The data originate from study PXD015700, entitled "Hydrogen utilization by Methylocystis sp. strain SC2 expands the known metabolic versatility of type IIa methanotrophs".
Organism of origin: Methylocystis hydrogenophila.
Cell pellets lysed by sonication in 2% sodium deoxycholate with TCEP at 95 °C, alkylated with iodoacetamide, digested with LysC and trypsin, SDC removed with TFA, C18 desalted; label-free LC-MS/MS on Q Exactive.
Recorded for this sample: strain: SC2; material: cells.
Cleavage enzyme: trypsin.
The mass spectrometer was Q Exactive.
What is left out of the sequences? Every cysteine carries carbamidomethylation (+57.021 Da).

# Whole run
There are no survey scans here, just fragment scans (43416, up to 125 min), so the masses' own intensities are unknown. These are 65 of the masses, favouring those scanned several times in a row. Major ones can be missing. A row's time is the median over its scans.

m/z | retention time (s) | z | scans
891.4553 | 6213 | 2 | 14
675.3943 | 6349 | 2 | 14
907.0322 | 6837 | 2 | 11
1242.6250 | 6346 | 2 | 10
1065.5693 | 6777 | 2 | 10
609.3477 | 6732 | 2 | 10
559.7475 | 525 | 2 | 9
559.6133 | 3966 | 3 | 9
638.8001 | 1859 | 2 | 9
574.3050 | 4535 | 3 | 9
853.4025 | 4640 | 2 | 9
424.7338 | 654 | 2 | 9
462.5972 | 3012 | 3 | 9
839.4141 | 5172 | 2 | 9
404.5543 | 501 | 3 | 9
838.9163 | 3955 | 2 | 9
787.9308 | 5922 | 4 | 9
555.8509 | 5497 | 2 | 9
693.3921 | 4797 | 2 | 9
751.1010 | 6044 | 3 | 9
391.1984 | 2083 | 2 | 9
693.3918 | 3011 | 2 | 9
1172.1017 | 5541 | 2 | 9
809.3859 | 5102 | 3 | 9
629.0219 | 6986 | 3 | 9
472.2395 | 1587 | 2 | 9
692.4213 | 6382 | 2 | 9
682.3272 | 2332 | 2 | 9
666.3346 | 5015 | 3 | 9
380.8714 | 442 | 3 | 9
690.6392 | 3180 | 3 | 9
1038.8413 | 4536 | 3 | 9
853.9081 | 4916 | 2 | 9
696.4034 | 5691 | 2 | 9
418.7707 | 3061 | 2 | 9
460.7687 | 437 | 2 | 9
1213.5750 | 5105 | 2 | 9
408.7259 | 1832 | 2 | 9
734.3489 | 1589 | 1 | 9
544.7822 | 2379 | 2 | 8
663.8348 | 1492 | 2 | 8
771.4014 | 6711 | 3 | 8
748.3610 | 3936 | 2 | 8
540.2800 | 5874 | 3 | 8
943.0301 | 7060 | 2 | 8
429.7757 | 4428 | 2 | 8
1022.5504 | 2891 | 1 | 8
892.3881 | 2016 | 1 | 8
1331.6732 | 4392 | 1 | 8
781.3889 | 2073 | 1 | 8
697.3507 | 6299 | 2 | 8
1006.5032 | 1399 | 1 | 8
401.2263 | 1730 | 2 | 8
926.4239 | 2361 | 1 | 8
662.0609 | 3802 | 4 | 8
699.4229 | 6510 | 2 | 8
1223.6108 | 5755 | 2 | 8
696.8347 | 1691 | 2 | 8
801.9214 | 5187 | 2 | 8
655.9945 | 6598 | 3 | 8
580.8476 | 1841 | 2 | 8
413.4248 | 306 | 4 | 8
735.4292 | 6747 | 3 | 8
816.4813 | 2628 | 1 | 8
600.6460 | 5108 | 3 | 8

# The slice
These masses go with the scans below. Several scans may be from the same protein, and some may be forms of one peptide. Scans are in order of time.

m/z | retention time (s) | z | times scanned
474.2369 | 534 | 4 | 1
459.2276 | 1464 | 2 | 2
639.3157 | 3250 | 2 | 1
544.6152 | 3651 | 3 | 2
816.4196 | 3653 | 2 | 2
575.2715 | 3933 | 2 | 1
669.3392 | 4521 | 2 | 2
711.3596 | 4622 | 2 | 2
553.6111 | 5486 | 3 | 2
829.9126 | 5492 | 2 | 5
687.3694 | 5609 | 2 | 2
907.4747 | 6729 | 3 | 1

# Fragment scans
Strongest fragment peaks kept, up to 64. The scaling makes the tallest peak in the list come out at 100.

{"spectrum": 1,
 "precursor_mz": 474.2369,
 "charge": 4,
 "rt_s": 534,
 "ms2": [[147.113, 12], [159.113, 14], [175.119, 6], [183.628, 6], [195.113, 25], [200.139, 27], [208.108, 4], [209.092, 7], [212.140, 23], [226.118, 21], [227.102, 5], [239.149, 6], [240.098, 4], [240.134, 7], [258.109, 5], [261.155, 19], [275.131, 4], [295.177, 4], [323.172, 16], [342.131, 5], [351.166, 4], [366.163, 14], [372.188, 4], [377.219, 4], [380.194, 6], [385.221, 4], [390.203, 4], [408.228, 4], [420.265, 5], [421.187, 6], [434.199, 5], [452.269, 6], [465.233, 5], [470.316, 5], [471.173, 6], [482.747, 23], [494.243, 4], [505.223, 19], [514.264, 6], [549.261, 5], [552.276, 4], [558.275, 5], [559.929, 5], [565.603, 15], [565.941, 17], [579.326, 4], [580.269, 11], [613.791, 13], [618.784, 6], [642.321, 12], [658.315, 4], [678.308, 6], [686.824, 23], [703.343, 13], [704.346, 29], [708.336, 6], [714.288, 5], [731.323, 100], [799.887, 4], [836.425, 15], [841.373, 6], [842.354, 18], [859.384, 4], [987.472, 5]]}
Assigned peaks: y1+ +K = 147.113 | y2+ +N = 261.155 | y3+ +E = 390.203 | y4+ +D = 505.223 | y6+ +PE = 731.323 | y6++ = 366.163 | y7+ +Q = 859.384 | y8+ +K = 987.472 | y8++ = 494.243 | y9++ +Q = 558.275 | y11++ +AE = 658.315 | y12++ +G = 686.824 | y15+++ +PPQ = 565.603 | b2+ +AK = 200.139 | b6+ = 579.326 | y3-H2O+ = 372.188 | y6-NH3+ = 714.288 | y7-H2O+ = 841.373 | y7-NH3+ = 842.354 | y7-H2O++ = 421.187 | y9-H2O++ = 549.261 | y10-H2O++ = 613.791 | y12-NH3++ = 678.308 | b4-NH3+ = 377.219 | int PP = 195.113 | int PE-H2O = 209.092 | int PQ = 226.118 | int PE = 227.102 | int EQ-H2O = 240.098 | int EQ = 258.109 | int PPQ = 323.172 | int PED = 342.131 | int PPQG = 380.194 | int QKQ = 385.221 | int PEDE = 471.173 | int EQKQ = 514.264 | y15+++ isotope = 565.941
Interpretation: AKPPQGAEQKQPEDENK
Estimated confidence: 99%
Source protein: a variant or close relative of META domain-containing protein (EHO51_13895, A0A3G8M754, Methylocystis rosea)

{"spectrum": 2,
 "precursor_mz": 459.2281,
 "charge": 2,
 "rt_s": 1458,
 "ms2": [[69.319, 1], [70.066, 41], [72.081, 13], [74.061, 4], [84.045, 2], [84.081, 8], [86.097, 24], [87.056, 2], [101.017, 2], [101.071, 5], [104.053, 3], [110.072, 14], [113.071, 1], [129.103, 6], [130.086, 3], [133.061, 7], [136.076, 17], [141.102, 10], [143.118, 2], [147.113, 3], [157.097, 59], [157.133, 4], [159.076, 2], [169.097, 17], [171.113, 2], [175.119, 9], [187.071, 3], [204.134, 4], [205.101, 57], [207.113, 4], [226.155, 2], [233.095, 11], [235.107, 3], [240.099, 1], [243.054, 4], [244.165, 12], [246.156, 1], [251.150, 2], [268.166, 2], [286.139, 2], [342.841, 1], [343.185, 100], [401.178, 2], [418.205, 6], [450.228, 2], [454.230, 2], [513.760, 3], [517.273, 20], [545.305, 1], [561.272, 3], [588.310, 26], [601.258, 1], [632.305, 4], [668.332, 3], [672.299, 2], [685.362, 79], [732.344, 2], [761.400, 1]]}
Assigned peaks: y1+ +R = 175.119 | y3+ +NE = 418.205 | y4+ +V = 517.273 | y5+ +A = 588.310 | y6+ +P = 685.362 | y6++ = 343.185 | b2+ +TM = 233.095 | y6-NH3+ = 668.332 | a1+ = 74.061 | a2+ = 205.101 | precursor-H2O++ = 450.228 | int PA-CO = 141.102 | int AV-CO = 143.118 | int PA = 169.097 | int AV = 171.113 | int PAV = 268.166 | immonium P = 70.066 | immonium V = 72.081 | immonium E-H2O = 84.045 | immonium N = 87.056 | immonium M = 104.053
Interpretation: TMPAVNER
Estimated confidence: 99%
Source protein: META domain-containing protein (EHO51_13895, A0A3G8M754, Methylocystis rosea)

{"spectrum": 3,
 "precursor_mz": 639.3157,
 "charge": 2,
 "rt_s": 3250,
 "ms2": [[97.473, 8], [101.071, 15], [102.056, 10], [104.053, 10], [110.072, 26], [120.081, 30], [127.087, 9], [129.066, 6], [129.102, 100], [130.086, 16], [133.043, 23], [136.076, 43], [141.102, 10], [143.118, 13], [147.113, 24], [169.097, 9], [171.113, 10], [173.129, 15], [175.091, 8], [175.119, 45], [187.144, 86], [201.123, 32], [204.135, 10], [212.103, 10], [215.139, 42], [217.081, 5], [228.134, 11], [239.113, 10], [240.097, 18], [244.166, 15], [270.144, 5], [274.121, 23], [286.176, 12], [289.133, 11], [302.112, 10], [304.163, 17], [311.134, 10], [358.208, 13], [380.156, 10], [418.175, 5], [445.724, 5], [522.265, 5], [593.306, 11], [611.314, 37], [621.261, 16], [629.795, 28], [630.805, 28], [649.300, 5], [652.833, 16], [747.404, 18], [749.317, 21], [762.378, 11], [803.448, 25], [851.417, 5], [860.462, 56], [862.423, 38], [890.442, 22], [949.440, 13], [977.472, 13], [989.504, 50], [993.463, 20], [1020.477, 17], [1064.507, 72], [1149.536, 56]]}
Assigned peaks: y1+ +R = 175.119 | y2+ +E = 304.163 | y4+ +AF = 522.265 | y5+ +A = 593.306 | y7+ +PL = 803.448 | y8+ +G = 860.462 | y9+ +E = 989.504 | y10+ +C = 1149.536 | b2+ +KC = 289.133 | b3+ +E = 418.175 | precursor-NH3++ = 630.805 | immonium E = 102.056 | immonium F = 120.081 | immonium C(cam) = 133.043
Interpretation: KCEGPLAAFER
Estimated confidence: 99%
Source protein: META domain-containing protein (EHO51_13895, A0A3G8M754, Methylocystis rosea)

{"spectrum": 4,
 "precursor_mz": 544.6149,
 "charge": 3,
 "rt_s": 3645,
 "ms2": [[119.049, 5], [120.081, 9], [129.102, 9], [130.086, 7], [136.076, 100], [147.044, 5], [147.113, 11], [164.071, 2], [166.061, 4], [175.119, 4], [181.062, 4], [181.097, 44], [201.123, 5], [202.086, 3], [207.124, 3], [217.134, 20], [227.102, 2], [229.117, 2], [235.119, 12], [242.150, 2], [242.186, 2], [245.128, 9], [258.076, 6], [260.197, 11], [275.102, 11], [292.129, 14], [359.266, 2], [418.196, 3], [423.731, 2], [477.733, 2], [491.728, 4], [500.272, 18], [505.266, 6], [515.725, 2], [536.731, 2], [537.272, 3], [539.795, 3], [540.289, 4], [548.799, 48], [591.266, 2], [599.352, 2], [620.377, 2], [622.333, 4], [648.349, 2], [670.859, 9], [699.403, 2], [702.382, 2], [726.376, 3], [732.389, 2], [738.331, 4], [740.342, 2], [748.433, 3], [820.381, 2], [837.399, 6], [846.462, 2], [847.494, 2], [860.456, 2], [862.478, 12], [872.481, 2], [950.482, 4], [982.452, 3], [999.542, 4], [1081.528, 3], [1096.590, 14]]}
Assigned peaks: y1+ +K = 147.113 | y2+ +L = 260.197 | y3+ +V = 359.266 | y5+ +NF = 620.377 | y6+ +Q = 748.433 | y7+ +N = 862.478 | y8+ +H = 999.542 | y8++ = 500.272 | y9+ +P = 1096.590 | y9++ = 548.799 | y10++ +F = 622.333 | y11++ +P = 670.859 | b2+ +YQ = 292.129 | y1-H2O+ = 129.102 | y1-NH3+ = 130.086 | y2-H2O+ = 242.186 | y9-NH3++ = 540.289 | y12-NH3++ = 726.376 | b2-NH3+ = 275.102 | int PH-CO = 207.124 | int PF-CO = 217.134 | int PH = 235.119 | int PF = 245.128 | int PHNQN = 591.266 | int PHNQNF = 738.331 | immonium F = 120.081 | immonium Y = 136.076
Interpretation: YQPFPHNQNFVLK
Estimated confidence: 99%
Source protein: META domain-containing protein (EHO51_13895, A0A3G8M754, Methylocystis rosea)

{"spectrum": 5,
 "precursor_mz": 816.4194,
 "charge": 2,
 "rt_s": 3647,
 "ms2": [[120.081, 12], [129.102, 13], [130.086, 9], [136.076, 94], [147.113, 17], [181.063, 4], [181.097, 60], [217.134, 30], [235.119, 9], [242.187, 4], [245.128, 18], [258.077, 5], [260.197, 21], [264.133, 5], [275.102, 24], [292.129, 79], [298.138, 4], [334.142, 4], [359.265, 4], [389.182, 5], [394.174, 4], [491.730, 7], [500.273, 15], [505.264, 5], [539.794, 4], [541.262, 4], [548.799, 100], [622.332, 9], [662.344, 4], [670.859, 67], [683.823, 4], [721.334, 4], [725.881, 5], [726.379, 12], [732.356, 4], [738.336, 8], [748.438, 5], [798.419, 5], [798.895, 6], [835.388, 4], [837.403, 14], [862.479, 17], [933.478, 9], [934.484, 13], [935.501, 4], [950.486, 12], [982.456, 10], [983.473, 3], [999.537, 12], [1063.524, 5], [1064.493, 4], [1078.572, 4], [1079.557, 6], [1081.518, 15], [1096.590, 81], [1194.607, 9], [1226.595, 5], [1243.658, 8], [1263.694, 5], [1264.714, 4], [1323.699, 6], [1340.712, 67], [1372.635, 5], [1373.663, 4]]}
The same neutral mass as scan 4, in a different charge state and at about the same time. Recurring here: that scan's y6+, y7+, y8+, y8++, y9+, y9++, y10++ and y11++.
Assigned peaks: y1+ +K = 147.113 | y2+ +L = 260.197 | y3+ +V = 359.265 | y6+ +QNF = 748.438 | y7+ +N = 862.479 | y8+ +H = 999.537 | y8++ = 500.273 | y9+ +P = 1096.590 | y9++ = 548.799 | y10+ +F = 1243.658 | y10++ = 622.332 | y11+ +P = 1340.712 | y11++ = 670.859 | b2+ +YQ = 292.129 | b3+ +P = 389.182 | b11+ = 1372.635 | y1-H2O+ = 129.102 | y1-NH3+ = 130.086 | y2-H2O+ = 242.187 | y9-NH3+ = 1079.557 | y11-NH3++ = 662.344 | y12-NH3++ = 726.379 | b2-NH3+ = 275.102 | a2+ = 264.133 | int PF-CO = 217.134 | int PH = 235.119 | int PF = 245.128 | int PHNQNF = 738.336 | immonium F = 120.081 | immonium Y = 136.076
Interpretation: YQPFPHNQNFVLK
Estimated confidence: 99%
Source protein: META domain-containing protein (EHO51_13895, A0A3G8M754, Methylocystis rosea)

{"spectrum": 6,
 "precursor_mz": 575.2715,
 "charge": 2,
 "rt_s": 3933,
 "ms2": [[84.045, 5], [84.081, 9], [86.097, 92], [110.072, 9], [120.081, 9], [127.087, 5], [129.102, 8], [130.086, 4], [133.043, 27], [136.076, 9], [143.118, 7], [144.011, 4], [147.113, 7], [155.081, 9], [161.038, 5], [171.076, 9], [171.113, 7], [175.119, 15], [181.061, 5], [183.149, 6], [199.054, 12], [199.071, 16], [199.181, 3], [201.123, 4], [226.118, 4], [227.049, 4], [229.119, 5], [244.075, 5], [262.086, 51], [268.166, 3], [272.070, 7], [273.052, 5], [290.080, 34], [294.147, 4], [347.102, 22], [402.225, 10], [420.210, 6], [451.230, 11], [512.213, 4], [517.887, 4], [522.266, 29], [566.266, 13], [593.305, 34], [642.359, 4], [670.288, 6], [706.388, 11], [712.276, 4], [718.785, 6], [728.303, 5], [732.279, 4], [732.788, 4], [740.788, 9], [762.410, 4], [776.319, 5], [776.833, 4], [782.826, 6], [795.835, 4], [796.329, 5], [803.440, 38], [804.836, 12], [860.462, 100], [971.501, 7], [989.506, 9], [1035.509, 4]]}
Relative to scan 3, this peptide measures about 128.09 Da lighter. Recurring here: that scan's y1+, y4+, y5+, y7+, y8+ and y9+. Shifted by that mass: scan 3's b3+ to 290.080 (b2+ here).
Assigned peaks: y1+ +R = 175.119 | y3+ +FE = 451.230 | y4+ +A = 522.266 | y5+ +A = 593.305 | y6+ +L = 706.388 | y7+ +P = 803.440 | y7++ = 402.225 | y8+ +G = 860.462 | y9+ +E = 989.506 | b2+ +CE = 290.080 | b3+ +G = 347.102 | y9-H2O+ = 971.501 | b2-H2O+ = 272.070 | a1+ = 133.043 | a2+ = 262.086 | precursor-H2O++ = 566.266 | int GP-CO = 127.087 | int GP = 155.081 | int GPL = 268.166 | immonium E-H2O = 84.045 | immonium L/I = 86.097 | immonium F = 120.081
Interpretation: CEGPLAAFER
Estimated confidence: 99%
Source protein: META domain-containing protein (EHO51_13895, A0A3G8M754, Methylocystis rosea)

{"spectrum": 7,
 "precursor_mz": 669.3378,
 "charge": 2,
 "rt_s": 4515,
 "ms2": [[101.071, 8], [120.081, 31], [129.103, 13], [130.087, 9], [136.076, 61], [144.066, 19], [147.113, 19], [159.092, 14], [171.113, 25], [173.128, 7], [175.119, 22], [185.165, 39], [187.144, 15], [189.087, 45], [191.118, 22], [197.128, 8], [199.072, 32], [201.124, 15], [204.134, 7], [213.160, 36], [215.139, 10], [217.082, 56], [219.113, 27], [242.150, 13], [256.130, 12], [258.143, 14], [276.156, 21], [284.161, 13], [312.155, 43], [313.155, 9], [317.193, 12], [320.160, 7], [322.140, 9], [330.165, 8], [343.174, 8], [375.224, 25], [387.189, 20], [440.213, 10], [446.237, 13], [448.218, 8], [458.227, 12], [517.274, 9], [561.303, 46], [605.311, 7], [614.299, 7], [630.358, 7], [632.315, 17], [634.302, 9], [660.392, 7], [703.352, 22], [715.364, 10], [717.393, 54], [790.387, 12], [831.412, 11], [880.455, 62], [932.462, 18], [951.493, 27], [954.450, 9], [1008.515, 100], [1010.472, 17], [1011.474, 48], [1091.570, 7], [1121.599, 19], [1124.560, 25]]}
Assigned peaks: y1+ +K = 147.113 | y2+ +E = 276.156 | y3+ +V = 375.224 | y4+ +W = 561.303 | y6+ +GV = 717.393 | y7+ +Y = 880.455 | y8+ +A = 951.493 | y9+ +G = 1008.515 | y10+ +L = 1121.599 | b2+ +DT = 217.082 | b3+ +L = 330.165 | b4+ +G = 387.189 | b5+ +A = 458.227 | y1-H2O+ = 129.103 | y1-NH3+ = 130.087 | y2-H2O+ = 258.143 | b2-H2O+ = 199.072 | b3-H2O+ = 312.155 | b5-H2O+ = 440.213 | a2+ = 189.087 | int LG = 171.113 | int TL-CO = 187.144 | int TL-H2O = 197.128 | int TL = 215.139 | int LGA = 242.150 | int YGV = 320.160 | int GVW = 343.174 | immonium Y = 136.076 | immonium W = 159.092
Interpretation: DTLGAYGVWVEK
Estimated confidence: 99%
Source protein: a variant or close relative of thioredoxin-dependent peroxiredoxin (F7D13_02850, A0ABX6EDY5, Methylocystis rosea)

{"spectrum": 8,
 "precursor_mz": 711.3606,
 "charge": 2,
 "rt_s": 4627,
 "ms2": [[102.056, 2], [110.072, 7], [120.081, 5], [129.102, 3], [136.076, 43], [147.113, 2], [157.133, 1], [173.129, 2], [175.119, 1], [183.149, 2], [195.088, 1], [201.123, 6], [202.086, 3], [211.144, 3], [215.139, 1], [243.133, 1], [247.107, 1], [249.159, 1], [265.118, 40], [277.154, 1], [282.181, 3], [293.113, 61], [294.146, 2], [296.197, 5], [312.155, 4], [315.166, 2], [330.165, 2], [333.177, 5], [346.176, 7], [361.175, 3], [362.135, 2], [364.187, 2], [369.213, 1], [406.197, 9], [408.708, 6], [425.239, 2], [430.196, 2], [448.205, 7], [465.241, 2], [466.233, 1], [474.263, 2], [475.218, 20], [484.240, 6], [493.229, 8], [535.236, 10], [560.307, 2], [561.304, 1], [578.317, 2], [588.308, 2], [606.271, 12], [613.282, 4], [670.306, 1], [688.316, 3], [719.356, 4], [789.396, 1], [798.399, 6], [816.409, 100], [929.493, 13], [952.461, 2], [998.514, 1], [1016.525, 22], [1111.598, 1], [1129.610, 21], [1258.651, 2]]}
Assigned peaks: y1+ +K = 147.113 | y3+ +EG = 333.177 | y4+ +D = 448.205 | y5+ +S = 535.236 | y6+ +A = 606.271 | y7+ +L = 719.356 | y8+ +P = 816.409 | y8++ = 408.708 | y9+ +L = 929.493 | y10+ +S = 1016.525 | y11+ +L = 1129.610 | y12+ +E = 1258.651 | b2+ +YE = 293.113 | b3+ +L = 406.197 | b4+ +S = 493.229 | y1-H2O+ = 129.102 | y3-H2O+ = 315.166 | y4-H2O+ = 430.196 | y8-H2O+ = 798.399 | y10-H2O+ = 998.514 | y11-H2O+ = 1111.598 | b4-H2O+ = 475.218 | b5-H2O+ = 588.308 | a2+ = 265.118 | int LS-CO = 173.129 | int LP-CO = 183.149 | int LS = 201.123 | int LP = 211.144 | int EL-CO = 215.139 | int EL = 243.133 | int PLA = 282.181 | int ELS-H2O = 312.155 | int ELS = 330.165 | int PLAS = 369.213 | int PLASD = 484.240 | int PLASDE = 613.282 | immonium E = 102.056 | immonium Y = 136.076
Interpretation: YELSLPLASDEGK
Estimated confidence: 99%
Source protein: thioredoxin-dependent peroxiredoxin (F7D13_02850, A0ABX6EDY5, Methylocystis rosea)

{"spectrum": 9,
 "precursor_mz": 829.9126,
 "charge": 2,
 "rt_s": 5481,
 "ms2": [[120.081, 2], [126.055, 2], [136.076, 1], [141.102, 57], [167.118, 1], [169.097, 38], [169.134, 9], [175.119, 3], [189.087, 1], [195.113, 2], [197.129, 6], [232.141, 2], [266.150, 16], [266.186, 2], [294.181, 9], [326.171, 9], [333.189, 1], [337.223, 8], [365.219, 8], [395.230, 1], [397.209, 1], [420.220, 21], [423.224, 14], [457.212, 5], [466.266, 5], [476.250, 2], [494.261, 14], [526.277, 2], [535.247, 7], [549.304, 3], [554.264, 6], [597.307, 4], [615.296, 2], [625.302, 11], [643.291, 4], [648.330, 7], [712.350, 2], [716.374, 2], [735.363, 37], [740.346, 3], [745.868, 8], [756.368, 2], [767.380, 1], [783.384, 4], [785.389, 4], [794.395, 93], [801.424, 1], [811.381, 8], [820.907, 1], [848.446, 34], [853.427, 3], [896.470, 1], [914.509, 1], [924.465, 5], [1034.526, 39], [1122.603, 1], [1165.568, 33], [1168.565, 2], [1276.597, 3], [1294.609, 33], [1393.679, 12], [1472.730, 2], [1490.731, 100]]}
Assigned peaks: y1+ +R = 175.119 | y2+ +G = 232.141 | y3+ +T = 333.189 | y4+ +S = 420.220 | y5+ +D = 535.247 | y6+ +I = 648.330 | y7+ +S = 735.363 | y8+ +I = 848.446 | y9+ +W = 1034.526 | y10+ +M = 1165.568 | y11+ +E = 1294.609 | y12+ +V = 1393.679 | y13+ +P = 1490.731 | y13++ = 745.868 | y14++ +P = 794.395 | b2+ +AP = 169.097 | b3+ +P = 266.150 | b4+ +V = 365.219 | b5+ +E = 494.261 | b6+ +M = 625.302 | b7+ +W = 811.381 | b8+ +I = 924.465 | y11-H2O+ = 1276.597 | y13-H2O+ = 1472.730 | y14-H2O++ = 785.389 | b5-H2O+ = 476.250 | a2+ = 141.102 | a4+ = 337.223 | a5+ = 466.266 | a6+ = 597.307 | a7+ = 783.384 | a8+ = 896.470 | precursor-H2O++ = 820.907 | int PP-CO = 167.118 | int PV-CO = 169.134 | int ST = 189.087 | int PP = 195.113 | int PV = 197.129 | int PPV = 294.181 | int PVE = 326.171 | int PPVE = 423.224 | int PVEM = 457.212 | int PPVEM = 554.264 | int PVEMW = 643.291 | int PPVEMW = 740.346
Interpretation: APPVEMWISIDSTGR
Estimated confidence: 99%
Source protein: META domain-containing protein (EHO51_13895, A0A3G8M754, Methylocystis rosea)

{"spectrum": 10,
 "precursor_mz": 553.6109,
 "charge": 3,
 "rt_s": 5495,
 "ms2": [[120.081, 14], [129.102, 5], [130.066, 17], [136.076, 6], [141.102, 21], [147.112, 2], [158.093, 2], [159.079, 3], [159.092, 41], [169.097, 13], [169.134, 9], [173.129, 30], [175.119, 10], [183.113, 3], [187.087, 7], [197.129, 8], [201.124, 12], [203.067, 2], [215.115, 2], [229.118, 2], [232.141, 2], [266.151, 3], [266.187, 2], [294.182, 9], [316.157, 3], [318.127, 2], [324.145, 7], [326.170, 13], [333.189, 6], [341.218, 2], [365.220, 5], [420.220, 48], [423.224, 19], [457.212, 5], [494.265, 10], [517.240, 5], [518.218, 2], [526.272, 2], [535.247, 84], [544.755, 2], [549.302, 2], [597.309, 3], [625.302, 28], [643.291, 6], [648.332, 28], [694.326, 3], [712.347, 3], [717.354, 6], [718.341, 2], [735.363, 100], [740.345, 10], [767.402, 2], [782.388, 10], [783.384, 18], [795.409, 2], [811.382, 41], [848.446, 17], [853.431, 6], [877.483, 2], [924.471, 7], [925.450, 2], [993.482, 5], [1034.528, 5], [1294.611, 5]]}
The same neutral mass as scan 9, at another charge and at about the same time. The peaks in common include that scan's y3+, y4+, y5+, y6+, y7+, y8+, y9+ and y11+.
Assigned peaks: y1+ +R = 175.119 | y2+ +G = 232.141 | y3+ +T = 333.189 | y4+ +S = 420.220 | y5+ +D = 535.247 | y6+ +I = 648.332 | y7+ +S = 735.363 | y8+ +I = 848.446 | y9+ +W = 1034.528 | y11+ +EM = 1294.611 | b2+ +AP = 169.097 | b3+ +P = 266.151 | b4+ +V = 365.220 | b5+ +E = 494.265 | b6+ +M = 625.302 | b7+ +W = 811.382 | b8+ +I = 924.471 | y1-NH3+ = 158.093 | y2-NH3+ = 215.115 | y5-H2O+ = 517.240 | y5-NH3+ = 518.218 | y7-H2O+ = 717.354 | y7-NH3+ = 718.341 | b9-H2O+ = 993.482 | a2+ = 141.102 | a6+ = 597.309 | a7+ = 783.384 | int PV-CO = 169.134 | int IS-CO = 173.129 | int IS-H2O = 183.113 | int PV = 197.129 | int IS = 201.124 | int DS = 203.067 | int VE = 229.118 | int PPV = 294.182 | int MW = 318.127 | int PVE = 326.170 | int PPVE = 423.224 | int PVEM = 457.212 | int PVEMW = 643.291 | int PPVEMW = 740.345 | immonium W = 159.092
Interpretation: APPVEMWISIDSTGR
Estimated confidence: 99%
Source protein: META domain-containing protein (EHO51_13895, A0A3G8M754, Methylocystis rosea)

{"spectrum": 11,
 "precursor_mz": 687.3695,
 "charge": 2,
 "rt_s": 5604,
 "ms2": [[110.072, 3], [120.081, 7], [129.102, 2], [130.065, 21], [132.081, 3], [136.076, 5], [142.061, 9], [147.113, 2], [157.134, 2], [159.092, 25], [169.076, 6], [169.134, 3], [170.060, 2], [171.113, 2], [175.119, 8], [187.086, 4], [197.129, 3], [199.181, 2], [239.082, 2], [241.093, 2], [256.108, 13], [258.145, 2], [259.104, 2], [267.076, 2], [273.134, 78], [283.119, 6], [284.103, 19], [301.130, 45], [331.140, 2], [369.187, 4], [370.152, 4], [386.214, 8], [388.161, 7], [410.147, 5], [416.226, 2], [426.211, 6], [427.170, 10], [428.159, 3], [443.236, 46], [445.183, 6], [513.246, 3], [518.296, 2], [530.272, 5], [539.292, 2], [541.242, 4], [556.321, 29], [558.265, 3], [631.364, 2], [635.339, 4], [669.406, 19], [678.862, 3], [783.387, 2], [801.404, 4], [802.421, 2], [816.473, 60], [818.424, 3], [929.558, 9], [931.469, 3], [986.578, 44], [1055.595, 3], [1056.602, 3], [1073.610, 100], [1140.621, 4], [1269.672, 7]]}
Assigned peaks: y1+ +R = 175.119 | y3+ +PN = 386.214 | y4+ +G = 443.236 | y5+ +I = 556.321 | y6+ +I = 669.406 | y7+ +F = 816.473 | y8+ +I = 929.558 | y9+ +G = 986.578 | y10+ +S = 1073.610 | b2+ +NW = 301.130 | b3+ +S = 388.161 | b4+ +G = 445.183 | b5+ +I = 558.265 | b7+ +FI = 818.424 | y3-NH3+ = 369.187 | y4-NH3+ = 426.211 | y5-NH3+ = 539.292 | y10-H2O+ = 1055.595 | b2-H2O+ = 283.119 | b2-NH3+ = 284.103 | b3-H2O+ = 370.152 | b4-H2O+ = 427.170 | b4-NH3+ = 428.159 | b5-NH3+ = 541.242 | a2+ = 273.134 | a5+ = 530.272 | precursor-NH3++ = 678.862 | int GI = 171.113 | int SGI = 258.145 | int WSG = 331.140 | immonium F = 120.081 | immonium W = 159.092 | y10-H2O+ isotope = 1056.602
Interpretation: NWSGIFIIGPNR
Estimated confidence: 99%
Source protein: META domain-containing protein (EHO51_13895, A0A3G8M754, Methylocystis rosea)

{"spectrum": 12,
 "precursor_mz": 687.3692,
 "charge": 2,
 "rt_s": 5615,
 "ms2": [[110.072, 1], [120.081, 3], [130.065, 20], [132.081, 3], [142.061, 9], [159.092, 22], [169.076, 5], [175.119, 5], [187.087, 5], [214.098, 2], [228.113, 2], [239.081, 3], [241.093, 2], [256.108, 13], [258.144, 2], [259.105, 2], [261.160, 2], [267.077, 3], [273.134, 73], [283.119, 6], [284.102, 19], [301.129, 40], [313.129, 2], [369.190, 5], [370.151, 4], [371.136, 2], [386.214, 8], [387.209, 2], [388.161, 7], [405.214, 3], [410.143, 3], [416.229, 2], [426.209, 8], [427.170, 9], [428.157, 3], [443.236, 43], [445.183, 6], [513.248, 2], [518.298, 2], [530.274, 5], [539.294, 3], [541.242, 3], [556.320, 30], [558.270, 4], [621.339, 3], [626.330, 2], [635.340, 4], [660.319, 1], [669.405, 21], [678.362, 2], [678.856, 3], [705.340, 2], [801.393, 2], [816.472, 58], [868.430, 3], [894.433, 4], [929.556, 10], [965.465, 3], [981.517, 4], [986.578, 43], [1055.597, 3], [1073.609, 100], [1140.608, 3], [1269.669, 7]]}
The same precursor as scan 11 and at about the same time. The peaks in common include that scan's y3+, y4+, y5+, y6+, y7+, y8+, y9+ and y10+.
Assigned peaks: y1+ +R = 175.119 | y3+ +PN = 386.214 | y4+ +G = 443.236 | y5+ +I = 556.320 | y6+ +I = 669.405 | y7+ +F = 816.472 | y8+ +I = 929.556 | y9+ +G = 986.578 | y10+ +S = 1073.609 | b2+ +NW = 301.129 | b3+ +S = 388.161 | b4+ +G = 445.183 | b5+ +I = 558.270 | b6+ +F = 705.340 | y3-NH3+ = 369.190 | y4-NH3+ = 426.209 | y5-NH3+ = 539.294 | y10-H2O+ = 1055.597 | y11-H2O++ = 621.339 | b2-H2O+ = 283.119 | b2-NH3+ = 284.102 | b3-H2O+ = 370.151 | b3-NH3+ = 371.136 | b4-H2O+ = 427.170 | b4-NH3+ = 428.157 | b5-NH3+ = 541.242 | b7-NH3+ = 801.393 | a2+ = 273.134 | a5+ = 530.274 | precursor-H2O++ = 678.362 | precursor-NH3++ = 678.856 | int SGI = 258.144 | int IF = 261.160 | int SGIF = 405.214 | immonium F = 120.081 | immonium W = 159.092
Interpretation: NWSGIFIIGPNR
Estimated confidence: 99%
Source protein: META domain-containing protein (EHO51_13895, A0A3G8M754, Methylocystis rosea)

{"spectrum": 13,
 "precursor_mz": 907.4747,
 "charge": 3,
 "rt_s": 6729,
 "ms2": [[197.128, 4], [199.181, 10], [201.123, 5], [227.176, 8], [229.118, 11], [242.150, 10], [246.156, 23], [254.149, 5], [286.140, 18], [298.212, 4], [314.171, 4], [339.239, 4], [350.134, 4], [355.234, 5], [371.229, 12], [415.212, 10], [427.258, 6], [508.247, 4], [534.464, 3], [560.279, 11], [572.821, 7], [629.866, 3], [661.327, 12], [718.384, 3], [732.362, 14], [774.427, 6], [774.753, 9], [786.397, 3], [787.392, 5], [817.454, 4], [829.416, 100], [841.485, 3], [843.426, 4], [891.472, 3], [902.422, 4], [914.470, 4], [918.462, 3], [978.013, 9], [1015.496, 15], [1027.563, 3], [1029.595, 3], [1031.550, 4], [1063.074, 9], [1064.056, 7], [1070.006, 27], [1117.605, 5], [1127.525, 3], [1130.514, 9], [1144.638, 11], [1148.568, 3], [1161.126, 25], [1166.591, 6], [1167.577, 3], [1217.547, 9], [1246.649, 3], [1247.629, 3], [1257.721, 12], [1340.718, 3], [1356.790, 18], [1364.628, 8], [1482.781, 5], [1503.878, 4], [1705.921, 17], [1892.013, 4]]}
Assigned peaks: y2+ +AR = 246.156 | y6+ = 560.279 | y7+ +T = 661.327 | y8+ +A = 732.362 | y9+ +P = 829.416 | y9++ = 415.212 | y10+ +W = 1015.496 | y10++ = 508.247 | y11+ +D = 1130.514 | y12+ +S = 1217.547 | y13+ +F = 1364.628 | y24++ = 1247.629 | b2+ +LL = 227.176 | b3+ +A = 298.212 | b4+ +E = 427.258 | b10+ = 1029.595 | b11+ +D = 1144.638 | b11++ = 572.821 | b12+ +L = 1257.721 | b13+ +V = 1356.790 | b14+ +F = 1503.878 | b16+ +SD = 1705.921 | b17+ +W = 1892.013 | a2+ = 199.181 | int PV = 197.128 | int DL-CO = 201.123 | int DL = 229.118 | int LAE = 314.171 | int FSD = 350.134
Interpretation: LLAELPVHGVDLVFSDWPATGAADAR
Estimated confidence: 99%
Source protein: Transcriptional activator NhaR (nhaR, A0A3G8M1T5, Methylocystis rosea)

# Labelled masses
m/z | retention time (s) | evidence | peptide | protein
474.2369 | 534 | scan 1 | AKPPQGAEQKQPEDENK | a variant or close relative of META domain-containing protein (A0A3G8M754)
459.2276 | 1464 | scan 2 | TMPAVNER | META domain-containing protein (A0A3G8M754)
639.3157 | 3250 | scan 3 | KCEGPLAAFER | META domain-containing protein (A0A3G8M754)
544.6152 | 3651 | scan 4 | YQPFPHNQNFVLK | META domain-containing protein (A0A3G8M754)
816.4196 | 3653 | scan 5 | YQPFPHNQNFVLK | META domain-containing protein (A0A3G8M754)
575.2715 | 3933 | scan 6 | CEGPLAAFER | META domain-containing protein (A0A3G8M754)
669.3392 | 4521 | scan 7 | DTLGAYGVWVEK | a variant or close relative of thioredoxin-dependent peroxiredoxin (A0ABX6EDY5)
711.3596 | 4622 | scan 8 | YELSLPLASDEGK | thioredoxin-dependent peroxiredoxin (A0ABX6EDY5)
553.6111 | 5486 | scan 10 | APPVEMWISIDSTGR | META domain-containing protein (A0A3G8M754)
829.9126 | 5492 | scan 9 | APPVEMWISIDSTGR | META domain-containing protein (A0A3G8M754)
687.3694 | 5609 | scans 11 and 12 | NWSGIFIIGPNR | META domain-containing protein (A0A3G8M754)
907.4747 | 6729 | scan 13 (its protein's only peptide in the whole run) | LLAELPVHGVDLVFSDWPATGAADAR | nhaR (rests on one peptide)

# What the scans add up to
- Scans 1, 2, 3, 4, 5, 6, 9, 10, 11 and 12: 7 peptides of META domain-containing protein (EHO51_13895, A0A3G8M754, Methylocystis rosea) or of its close relatives.
- Scans 7 and 8: 2 peptides of thioredoxin-dependent peroxiredoxin (F7D13_02850, A0ABX6EDY5, Methylocystis rosea) or of its close relatives.